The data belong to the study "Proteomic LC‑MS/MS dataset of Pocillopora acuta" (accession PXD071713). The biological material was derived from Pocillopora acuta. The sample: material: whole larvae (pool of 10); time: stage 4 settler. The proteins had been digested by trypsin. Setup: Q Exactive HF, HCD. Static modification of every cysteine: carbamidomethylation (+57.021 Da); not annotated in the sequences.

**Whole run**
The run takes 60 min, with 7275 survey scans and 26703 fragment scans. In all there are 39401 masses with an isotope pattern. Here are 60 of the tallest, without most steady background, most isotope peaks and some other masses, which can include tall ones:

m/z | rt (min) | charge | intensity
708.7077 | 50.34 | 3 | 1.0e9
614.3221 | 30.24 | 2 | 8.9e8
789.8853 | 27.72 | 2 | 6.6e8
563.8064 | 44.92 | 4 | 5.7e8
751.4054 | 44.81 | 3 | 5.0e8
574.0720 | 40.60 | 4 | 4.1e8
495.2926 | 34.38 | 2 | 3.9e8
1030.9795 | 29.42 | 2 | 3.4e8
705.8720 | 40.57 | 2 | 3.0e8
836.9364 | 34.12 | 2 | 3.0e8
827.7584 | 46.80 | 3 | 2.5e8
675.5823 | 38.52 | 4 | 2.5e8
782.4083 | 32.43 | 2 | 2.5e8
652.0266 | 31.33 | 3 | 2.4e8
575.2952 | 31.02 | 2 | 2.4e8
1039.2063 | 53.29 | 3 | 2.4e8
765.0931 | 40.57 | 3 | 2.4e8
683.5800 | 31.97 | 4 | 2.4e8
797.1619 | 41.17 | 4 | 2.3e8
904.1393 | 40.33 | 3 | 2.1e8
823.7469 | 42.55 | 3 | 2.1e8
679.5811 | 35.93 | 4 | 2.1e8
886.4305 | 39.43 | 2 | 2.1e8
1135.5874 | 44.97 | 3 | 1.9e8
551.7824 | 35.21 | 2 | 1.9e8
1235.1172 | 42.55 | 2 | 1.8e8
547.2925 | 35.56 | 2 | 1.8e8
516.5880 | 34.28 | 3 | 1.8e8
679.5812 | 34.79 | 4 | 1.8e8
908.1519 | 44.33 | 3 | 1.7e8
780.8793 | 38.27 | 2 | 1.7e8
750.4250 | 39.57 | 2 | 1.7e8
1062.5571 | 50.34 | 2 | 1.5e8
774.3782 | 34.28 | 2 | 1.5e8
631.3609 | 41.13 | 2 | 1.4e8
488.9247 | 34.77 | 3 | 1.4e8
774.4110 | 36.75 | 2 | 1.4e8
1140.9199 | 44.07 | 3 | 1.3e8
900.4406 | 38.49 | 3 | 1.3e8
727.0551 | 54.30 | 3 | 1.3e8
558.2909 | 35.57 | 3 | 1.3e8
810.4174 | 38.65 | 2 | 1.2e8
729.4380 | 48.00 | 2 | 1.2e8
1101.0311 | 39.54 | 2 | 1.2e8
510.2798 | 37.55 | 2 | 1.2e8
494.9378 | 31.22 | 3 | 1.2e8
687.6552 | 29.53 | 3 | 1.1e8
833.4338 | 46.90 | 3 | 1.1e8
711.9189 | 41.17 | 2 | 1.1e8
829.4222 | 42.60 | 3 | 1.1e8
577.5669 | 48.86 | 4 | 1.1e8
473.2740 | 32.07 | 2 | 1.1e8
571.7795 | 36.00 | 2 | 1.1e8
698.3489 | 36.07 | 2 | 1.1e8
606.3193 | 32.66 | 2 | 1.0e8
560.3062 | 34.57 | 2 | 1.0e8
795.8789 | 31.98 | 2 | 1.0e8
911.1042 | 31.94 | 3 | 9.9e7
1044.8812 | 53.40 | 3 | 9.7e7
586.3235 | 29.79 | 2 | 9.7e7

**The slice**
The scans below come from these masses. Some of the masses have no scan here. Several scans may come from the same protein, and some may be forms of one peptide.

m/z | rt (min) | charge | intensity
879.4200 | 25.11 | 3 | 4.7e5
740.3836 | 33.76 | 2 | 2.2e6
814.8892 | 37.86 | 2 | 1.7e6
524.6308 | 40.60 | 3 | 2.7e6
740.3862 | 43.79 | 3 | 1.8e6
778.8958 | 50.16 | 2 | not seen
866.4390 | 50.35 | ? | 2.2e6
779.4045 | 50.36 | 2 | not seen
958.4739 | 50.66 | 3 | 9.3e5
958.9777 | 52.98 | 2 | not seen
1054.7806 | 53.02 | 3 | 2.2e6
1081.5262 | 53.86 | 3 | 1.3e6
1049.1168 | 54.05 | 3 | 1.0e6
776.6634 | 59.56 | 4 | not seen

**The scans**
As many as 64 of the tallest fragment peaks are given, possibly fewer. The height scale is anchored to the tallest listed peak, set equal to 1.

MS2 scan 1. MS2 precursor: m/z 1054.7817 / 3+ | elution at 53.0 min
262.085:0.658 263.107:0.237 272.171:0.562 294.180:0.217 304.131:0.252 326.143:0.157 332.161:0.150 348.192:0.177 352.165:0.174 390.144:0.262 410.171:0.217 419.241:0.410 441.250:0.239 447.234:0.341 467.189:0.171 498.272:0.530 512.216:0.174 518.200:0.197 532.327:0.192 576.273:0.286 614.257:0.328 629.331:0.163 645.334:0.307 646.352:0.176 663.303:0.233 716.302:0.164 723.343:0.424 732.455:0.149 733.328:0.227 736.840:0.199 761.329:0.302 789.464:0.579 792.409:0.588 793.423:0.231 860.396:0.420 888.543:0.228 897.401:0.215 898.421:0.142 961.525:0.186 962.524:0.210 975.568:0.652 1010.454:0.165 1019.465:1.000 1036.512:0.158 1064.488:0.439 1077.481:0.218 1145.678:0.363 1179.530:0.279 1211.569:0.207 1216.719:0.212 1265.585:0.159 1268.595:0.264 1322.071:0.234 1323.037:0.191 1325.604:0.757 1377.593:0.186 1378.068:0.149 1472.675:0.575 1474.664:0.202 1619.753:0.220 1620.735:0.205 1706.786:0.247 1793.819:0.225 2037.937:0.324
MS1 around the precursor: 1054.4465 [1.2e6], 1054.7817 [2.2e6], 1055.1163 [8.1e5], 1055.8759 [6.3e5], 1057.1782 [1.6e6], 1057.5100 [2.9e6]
Sequence: NM[Oxidation]QQGGGDGFDPFSSFFGGFGFHFEGSQR via the M+2 peak 99%
Peak identities:
- y4, 447.234
- y5, 576.273
- y6, 723.343
- y7, 860.396
- y9, 1064.488
- y10, 1211.569
- y11, 1268.595
- y12, 1325.604
- y12^2+, 663.303
- y13, 1472.675
- y13^2+, 736.840
- y14, 1619.753
- y15, 1706.786
- y16, 1793.819
- y16^2+, 897.401
- y18, 2037.937
- y18^2+, 1019.465
- y25^2+, 1322.071
- b2, 262.085
- b3, 390.144
- b4, 518.200
- y18-H2O^2+, 1010.454
- y26-NH3^2+, 1377.593
- internal-PFS, 332.161
- internal-FFG, 352.165

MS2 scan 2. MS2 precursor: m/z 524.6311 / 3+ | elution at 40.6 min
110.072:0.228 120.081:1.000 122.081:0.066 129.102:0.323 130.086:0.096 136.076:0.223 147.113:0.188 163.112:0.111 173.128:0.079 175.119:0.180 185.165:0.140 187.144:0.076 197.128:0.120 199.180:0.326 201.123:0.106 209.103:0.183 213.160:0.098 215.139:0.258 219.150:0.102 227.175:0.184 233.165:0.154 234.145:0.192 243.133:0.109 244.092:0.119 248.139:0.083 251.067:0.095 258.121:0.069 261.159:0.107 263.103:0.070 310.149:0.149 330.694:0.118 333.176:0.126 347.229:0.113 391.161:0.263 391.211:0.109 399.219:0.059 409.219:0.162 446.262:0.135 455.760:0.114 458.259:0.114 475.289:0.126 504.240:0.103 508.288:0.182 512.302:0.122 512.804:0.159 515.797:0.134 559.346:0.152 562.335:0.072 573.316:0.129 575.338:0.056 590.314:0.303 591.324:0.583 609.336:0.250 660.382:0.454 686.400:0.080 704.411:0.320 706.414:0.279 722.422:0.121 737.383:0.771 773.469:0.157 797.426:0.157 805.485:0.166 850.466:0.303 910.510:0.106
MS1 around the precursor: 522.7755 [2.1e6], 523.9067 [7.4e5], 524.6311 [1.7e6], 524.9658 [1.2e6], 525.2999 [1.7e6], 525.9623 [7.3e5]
Sequence: AHTVVTIIFDQISK 99%
Peak identities:
- y1, 147.113
- y2, 234.145
- y3, 347.229
- y4, 475.289
- y5, 590.314
- y6, 737.383
- y7, 850.466
- b2, 209.103
- b3, 310.149
- b4, 409.219
- b5, 508.288
- b6, 609.336
- b7, 722.422
- y1-H2O, 129.102
- y1-NH3, 130.086
- y4-NH3, 458.259
- b4-H2O, 391.211
- b6-H2O, 591.324
- b7-H2O, 704.411
- internal-TV-CO, 173.128
- internal-TI-CO, 187.144
- internal-TI-H2O, 197.128
- internal-II-CO, 199.180
- internal-TV, 201.123
- internal-TI, 215.139
- internal-II, 227.175
- internal-IF-CO, 233.165
- internal-DQ, 244.092
- internal-IF, 261.159
- internal-FD, 263.103
- internal-FDQ, 391.161
- imm. H, 110.072
- imm. F, 120.081

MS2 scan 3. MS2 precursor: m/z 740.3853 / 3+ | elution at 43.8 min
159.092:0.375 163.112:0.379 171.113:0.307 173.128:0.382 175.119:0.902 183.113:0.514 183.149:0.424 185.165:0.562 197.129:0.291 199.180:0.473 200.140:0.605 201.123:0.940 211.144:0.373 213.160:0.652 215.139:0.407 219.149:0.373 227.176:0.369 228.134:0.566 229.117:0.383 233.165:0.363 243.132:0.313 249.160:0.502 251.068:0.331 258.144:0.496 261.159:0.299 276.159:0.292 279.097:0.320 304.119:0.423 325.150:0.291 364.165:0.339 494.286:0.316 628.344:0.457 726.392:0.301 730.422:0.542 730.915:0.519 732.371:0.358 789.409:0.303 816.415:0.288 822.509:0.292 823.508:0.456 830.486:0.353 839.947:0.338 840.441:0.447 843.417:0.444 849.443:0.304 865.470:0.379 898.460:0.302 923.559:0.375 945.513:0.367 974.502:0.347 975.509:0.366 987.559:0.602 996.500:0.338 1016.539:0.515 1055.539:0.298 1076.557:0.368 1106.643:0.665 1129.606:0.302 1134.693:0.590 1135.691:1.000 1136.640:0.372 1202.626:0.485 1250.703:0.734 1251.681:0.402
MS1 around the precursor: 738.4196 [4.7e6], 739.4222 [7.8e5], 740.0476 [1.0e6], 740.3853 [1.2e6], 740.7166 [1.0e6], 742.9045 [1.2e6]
Sequence: YDFLLDAKEEIKDYWIR via the M+2 peak 30%; or none of these 70%
Peak identities:
- y1, 175.119
- y13^2+, 839.947
- b2, 279.097
- imm. W, 159.092

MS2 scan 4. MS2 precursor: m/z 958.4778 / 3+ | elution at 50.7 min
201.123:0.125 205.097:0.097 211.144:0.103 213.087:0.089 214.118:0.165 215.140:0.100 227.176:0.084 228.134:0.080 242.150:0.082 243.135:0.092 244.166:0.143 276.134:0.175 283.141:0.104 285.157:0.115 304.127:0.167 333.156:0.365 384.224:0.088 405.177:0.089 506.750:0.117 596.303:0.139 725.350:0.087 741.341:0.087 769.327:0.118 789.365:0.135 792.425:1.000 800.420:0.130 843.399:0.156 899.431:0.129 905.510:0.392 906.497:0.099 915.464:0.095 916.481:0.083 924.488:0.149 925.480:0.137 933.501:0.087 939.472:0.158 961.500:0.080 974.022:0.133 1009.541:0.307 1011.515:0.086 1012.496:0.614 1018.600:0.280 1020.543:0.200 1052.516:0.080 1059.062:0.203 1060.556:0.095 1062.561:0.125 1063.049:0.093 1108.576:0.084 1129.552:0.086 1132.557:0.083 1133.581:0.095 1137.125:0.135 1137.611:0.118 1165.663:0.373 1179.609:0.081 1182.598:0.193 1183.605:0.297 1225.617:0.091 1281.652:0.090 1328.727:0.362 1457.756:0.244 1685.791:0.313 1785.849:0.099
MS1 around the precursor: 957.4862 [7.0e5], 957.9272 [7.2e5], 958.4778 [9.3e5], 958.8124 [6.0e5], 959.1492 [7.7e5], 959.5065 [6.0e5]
Sequence: GSDIHMDLHVTLEELYSGNFVEVLR 60%; or none of these 40%
Peak identities:
- y9, 1020.543
- y10, 1183.605
- y20^2+, 1182.598
- b14^2+, 789.365
- y8-NH3, 916.481
- y16-H2O^2+, 925.480

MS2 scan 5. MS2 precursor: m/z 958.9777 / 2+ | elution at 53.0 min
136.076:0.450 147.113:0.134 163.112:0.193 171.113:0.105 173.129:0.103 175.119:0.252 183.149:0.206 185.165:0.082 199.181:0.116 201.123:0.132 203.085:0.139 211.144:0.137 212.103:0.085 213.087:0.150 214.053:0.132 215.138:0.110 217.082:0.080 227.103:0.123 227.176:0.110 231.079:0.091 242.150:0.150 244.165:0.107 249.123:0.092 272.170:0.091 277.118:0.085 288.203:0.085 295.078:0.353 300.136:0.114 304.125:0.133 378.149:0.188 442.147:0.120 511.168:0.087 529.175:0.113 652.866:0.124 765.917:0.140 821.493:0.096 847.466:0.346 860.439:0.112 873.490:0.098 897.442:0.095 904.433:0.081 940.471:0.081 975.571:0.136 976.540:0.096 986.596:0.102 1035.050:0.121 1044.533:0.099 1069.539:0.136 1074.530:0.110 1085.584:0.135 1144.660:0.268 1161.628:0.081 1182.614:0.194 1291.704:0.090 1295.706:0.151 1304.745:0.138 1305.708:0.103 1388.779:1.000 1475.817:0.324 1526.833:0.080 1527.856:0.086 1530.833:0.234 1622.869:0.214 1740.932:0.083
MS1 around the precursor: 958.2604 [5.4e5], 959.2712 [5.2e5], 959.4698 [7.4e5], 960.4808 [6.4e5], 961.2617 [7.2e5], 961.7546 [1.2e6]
Sequence: M[Oxidation]M[Oxidation]FSPFGTIEELTILR 99%
Peak identities:
- y1, 175.119
- y2, 288.203
- y7, 873.490
- y8, 986.596
- y10, 1144.660
- y12, 1388.779
- y13, 1475.817
- y14, 1622.869
- b2, 295.078
- b3, 442.147
- b4, 529.175
- b2-CH4SO, 231.079
- b3-CH4SO, 378.149
- b4-H2O, 511.168

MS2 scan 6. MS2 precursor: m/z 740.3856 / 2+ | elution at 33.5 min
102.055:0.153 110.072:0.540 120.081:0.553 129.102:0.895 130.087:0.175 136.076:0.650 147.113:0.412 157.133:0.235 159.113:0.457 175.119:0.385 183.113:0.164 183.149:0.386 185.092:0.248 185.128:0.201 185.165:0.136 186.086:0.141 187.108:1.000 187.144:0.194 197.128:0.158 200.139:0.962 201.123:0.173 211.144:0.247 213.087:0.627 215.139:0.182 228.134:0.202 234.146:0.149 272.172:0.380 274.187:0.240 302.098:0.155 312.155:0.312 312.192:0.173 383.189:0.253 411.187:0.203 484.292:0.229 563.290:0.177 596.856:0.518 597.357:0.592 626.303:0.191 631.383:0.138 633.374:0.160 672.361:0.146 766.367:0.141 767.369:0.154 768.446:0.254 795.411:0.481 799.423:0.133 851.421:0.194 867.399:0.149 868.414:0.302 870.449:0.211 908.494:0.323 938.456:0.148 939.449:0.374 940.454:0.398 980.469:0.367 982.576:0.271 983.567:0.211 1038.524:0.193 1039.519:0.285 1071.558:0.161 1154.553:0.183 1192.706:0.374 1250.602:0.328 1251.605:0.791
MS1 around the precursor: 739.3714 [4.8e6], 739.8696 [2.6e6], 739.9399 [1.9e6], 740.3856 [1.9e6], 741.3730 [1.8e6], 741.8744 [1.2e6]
Sequence: LATTIEAIDYDVR 80%; or none of these 20%
Peak identities:
- y1, 175.119
- y2, 274.187
- y7, 851.421
- y8, 980.469
- b2, 185.128
- a2, 157.133
- imm. E, 102.055
- imm. Y, 136.076

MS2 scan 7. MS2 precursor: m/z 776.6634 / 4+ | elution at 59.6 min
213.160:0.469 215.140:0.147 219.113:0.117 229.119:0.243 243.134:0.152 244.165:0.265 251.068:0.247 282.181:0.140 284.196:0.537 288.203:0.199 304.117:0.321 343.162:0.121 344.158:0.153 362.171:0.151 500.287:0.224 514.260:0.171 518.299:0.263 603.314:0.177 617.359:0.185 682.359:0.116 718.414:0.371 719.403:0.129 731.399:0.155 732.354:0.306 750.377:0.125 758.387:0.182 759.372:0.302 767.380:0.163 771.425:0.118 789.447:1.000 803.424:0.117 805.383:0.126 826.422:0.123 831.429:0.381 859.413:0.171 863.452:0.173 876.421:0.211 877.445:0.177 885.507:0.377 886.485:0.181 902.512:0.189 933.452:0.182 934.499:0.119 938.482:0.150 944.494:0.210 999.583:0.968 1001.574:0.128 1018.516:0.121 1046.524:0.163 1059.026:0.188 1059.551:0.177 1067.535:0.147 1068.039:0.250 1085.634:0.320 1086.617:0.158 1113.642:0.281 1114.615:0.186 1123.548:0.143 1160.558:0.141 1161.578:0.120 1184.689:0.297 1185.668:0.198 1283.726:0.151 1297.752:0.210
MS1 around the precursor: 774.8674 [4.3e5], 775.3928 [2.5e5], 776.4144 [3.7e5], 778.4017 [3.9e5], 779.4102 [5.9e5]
Sequence: AFAEALEVIPYTLSENAGLNPIATVTELR via the M+1 peak 70%; or AFAEALEVIPYTLSEN[Deamidated]AGLNPIATVTELR 10%; or AFAEALEVIPYTLSENAGLN[Deamidated]PIATVTELR 5%
Peak identities (first sequence):
- y2, 288.203
- y4, 518.299
- y5, 617.359
- y6, 718.414
- y7, 789.447
- y9, 999.583
- y9^2+, 500.287
- y10, 1113.642
- y12, 1283.726
- b2, 219.113
- b6, 603.314
- b7, 732.354
- b8, 831.429
- b9, 944.494
- y7-H2O, 771.425
- y8-NH3, 885.507
- internal-PIA, 282.181
- internal-PYT, 362.171

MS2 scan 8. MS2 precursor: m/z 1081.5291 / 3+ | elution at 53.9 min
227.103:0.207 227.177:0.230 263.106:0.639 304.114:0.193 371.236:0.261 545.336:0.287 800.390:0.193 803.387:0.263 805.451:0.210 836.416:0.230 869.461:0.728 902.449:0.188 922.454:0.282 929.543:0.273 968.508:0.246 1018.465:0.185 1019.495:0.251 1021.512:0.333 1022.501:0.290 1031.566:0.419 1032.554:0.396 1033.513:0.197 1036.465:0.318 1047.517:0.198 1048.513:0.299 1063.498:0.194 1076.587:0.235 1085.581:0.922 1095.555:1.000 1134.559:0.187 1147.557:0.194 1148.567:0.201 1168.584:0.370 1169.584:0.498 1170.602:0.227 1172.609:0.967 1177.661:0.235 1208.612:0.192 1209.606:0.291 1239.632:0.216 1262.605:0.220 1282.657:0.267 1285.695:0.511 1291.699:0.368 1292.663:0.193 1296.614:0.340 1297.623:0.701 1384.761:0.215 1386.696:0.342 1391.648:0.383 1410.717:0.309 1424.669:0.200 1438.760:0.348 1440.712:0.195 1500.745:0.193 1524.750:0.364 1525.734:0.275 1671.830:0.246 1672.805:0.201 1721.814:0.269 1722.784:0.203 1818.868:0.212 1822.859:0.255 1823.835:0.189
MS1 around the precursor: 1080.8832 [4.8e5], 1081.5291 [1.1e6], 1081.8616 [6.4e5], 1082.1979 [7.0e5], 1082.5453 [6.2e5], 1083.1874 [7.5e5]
Sequence: no peptide assigned

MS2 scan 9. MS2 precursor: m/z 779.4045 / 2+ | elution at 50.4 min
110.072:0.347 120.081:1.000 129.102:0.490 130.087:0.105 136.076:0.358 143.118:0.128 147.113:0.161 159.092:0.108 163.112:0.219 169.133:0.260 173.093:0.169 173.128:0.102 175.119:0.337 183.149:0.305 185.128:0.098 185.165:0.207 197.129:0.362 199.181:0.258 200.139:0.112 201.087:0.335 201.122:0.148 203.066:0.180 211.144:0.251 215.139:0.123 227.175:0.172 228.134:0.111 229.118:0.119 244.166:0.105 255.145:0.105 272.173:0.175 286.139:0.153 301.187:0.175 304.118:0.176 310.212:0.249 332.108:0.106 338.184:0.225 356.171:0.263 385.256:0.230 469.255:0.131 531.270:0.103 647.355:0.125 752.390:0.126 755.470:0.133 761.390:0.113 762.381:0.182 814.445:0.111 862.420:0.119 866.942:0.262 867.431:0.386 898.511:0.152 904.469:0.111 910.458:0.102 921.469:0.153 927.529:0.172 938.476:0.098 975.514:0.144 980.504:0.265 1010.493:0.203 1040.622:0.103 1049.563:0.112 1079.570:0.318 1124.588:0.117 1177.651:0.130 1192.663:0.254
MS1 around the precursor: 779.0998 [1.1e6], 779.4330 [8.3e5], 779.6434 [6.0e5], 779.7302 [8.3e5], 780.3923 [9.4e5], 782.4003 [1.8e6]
Sequence: GDLFITFDVEFPR via the M+2 peak 70%; or none of these 30%
Peak identities:
- y1, 175.119
- y2, 272.173
- y5, 647.355
- y6, 762.381
- y8, 1010.493
- b3, 286.139
- y2-NH3, 255.145
- imm. F, 120.081

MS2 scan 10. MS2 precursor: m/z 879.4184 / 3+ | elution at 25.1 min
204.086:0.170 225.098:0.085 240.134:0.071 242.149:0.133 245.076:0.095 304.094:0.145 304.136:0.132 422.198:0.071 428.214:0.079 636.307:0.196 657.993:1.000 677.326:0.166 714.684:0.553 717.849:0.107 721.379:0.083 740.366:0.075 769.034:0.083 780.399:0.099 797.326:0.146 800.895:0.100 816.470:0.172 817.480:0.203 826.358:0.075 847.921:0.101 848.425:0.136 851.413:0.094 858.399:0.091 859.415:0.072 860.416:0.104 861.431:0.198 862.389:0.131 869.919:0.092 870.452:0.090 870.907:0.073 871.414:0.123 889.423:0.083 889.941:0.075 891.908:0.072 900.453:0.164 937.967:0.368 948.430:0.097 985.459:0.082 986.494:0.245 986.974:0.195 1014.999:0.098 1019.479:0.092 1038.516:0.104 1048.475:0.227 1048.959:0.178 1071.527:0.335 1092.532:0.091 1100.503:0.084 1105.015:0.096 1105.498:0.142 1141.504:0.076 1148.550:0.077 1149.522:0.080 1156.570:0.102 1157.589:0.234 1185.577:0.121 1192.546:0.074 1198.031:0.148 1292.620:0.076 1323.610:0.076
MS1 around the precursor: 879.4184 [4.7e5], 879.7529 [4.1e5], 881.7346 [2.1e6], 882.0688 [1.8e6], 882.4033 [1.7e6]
Sequence: LQGEIAENSTDGEAEEEIKSETTR 85%; or none of these 15%
Peak identities:
- y6, 721.379
- y9, 1092.532
- y11, 1292.620
- y17^2+, 948.430
- y19^2+, 1048.475
- y20^2+, 1105.015
- y22^2+, 1198.031
- b2, 242.149
- b4, 428.214
- y7-H2O, 816.470
- b11-NH3, 1141.504

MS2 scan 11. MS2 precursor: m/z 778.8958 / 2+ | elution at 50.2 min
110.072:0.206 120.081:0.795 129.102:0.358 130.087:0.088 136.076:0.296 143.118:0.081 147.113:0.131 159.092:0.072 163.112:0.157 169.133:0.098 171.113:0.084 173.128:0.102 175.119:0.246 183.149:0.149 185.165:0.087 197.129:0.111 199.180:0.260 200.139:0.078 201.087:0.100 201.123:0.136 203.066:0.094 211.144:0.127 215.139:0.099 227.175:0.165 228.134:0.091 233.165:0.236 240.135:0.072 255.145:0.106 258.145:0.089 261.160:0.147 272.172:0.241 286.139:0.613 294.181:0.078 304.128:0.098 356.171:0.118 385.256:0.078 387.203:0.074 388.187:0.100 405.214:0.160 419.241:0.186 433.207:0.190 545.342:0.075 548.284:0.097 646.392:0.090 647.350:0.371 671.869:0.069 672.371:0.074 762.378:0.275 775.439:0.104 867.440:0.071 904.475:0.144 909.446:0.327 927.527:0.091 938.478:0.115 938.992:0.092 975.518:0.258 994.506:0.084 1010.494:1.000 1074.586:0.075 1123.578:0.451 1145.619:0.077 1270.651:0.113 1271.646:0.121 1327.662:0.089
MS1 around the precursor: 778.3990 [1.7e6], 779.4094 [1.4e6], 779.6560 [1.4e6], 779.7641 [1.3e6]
Sequence: GDLFITFDVEFPR via the M+1 peak 99%
Peak identities:
- y1, 175.119
- y2, 272.172
- y3, 419.241
- y4, 548.284
- y6, 762.378
- y8, 1010.494
- y9, 1123.578
- y10, 1270.651
- b3, 286.139
- b4, 433.207
- y2-NH3, 255.145
- a3, 258.145
- a4, 405.214
- internal-IT-H2O, 197.129
- internal-IT, 215.139
- internal-LF-CO, 233.165
- internal-LF, 261.160
- imm. F, 120.081
- y10 M+1, 1271.646

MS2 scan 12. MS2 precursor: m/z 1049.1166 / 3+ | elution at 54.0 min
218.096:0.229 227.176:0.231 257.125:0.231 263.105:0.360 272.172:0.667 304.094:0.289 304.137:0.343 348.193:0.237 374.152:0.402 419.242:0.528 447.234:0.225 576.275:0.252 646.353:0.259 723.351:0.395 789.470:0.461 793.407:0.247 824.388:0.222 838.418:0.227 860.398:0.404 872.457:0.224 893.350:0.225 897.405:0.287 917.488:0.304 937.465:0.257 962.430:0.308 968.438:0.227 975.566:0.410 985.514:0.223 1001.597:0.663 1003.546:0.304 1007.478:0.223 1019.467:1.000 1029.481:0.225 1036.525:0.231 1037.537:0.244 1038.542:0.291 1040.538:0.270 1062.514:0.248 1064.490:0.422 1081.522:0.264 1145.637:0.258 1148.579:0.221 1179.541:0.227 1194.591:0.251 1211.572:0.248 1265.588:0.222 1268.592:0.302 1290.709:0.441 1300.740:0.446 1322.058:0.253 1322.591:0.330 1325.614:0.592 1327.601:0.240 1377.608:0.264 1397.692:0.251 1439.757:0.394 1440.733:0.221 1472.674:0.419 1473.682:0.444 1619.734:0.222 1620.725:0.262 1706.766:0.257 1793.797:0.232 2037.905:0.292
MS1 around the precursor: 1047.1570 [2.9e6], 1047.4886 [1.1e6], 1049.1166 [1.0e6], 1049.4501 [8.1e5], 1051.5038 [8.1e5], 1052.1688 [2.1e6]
Sequence: NMQQGGGDGFDPFSSFFGGFGFHFEGSQR via the M+1 peak 98%
Peak identities:
- y4, 447.234
- y5, 576.275
- y6, 723.351
- y7, 860.398
- y8, 1007.478
- y9, 1064.490
- y10, 1211.572
- y11, 1268.592
- y12, 1325.614
- y13, 1472.674
- y14, 1619.734
- y15, 1706.766
- y16, 1793.797
- y16^2+, 897.405
- y18, 2037.905
- y18^2+, 1019.467
- y25^2+, 1322.058
- b3, 374.152
- y17-NH3^2+, 962.430
- y26-NH3^2+, 1377.608
- a2, 218.096
- y13 M+1, 1473.682
- y14 M+1, 1620.725

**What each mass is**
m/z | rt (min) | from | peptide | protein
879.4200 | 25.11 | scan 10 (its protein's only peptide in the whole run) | LQGEIAENSTDGEAEEEIKSETTR | ubiquitinyl hydrolase 1 (A0A3M6UDT7) (rests on one peptide)
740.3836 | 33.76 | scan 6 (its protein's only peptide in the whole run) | LATTIEAIDYDVR (uncertain) | Radial spoke head protein 9 homolog (A0A3M6T7N0), if the peptide is right (rests on one peptide)
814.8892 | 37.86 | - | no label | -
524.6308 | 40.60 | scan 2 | AHTVVTIIFDQISK | Kinesin-like protein 6 (A0A3M6U938)
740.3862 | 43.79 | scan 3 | YDFLLDAKEEIKDYWIR via the M+2 peak (only a guess) | Uncharacterized protein (A0A3M6UYF1), if the peptide is right
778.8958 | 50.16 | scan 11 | GDLFITFDVEFPR via the M+1 peak | J domain-containing protein (A0A3M6UA28)
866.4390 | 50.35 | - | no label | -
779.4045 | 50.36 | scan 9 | GDLFITFDVEFPR via the M+2 peak (uncertain) | J domain-containing protein (A0A3M6UA28), if the peptide is right
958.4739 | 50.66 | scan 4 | GSDIHMDLHVTLEELYSGNFVEVLR (uncertain) | J domain-containing protein (A0A3M6UA28), if the peptide is right
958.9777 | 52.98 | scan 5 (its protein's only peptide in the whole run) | M[Oxidation]M[Oxidation]FSPFGTIEELTILR | RRM domain-containing protein (A0A3M6TT84) (rests on one peptide)
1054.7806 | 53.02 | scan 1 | NM[Oxidation]QQGGGDGFDPFSSFFGGFGFHFEGSQR via the M+2 peak | J domain-containing protein (A0A3M6UA28)
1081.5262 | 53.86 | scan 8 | no label | -
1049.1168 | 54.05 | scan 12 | NMQQGGGDGFDPFSSFFGGFGFHFEGSQR via the M+1 peak | J domain-containing protein (A0A3M6UA28)
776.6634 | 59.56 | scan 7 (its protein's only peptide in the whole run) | AFAEALEVIPYTLSENAGLNPIATVTELR via the M+1 peak (uncertain) | T-complex protein 1 subunit delta (A0A3M6TEX1) (rests on one peptide)

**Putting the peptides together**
- Scans 1, 11 and 12: 2 peptides of J domain-containing protein (pdam_00009251, A0A3M6UA28, Pocillopora damicornis). These scans cover residues 122-150 and 344-356 of its 383 residues. Scans 4 and 9 may belong here too.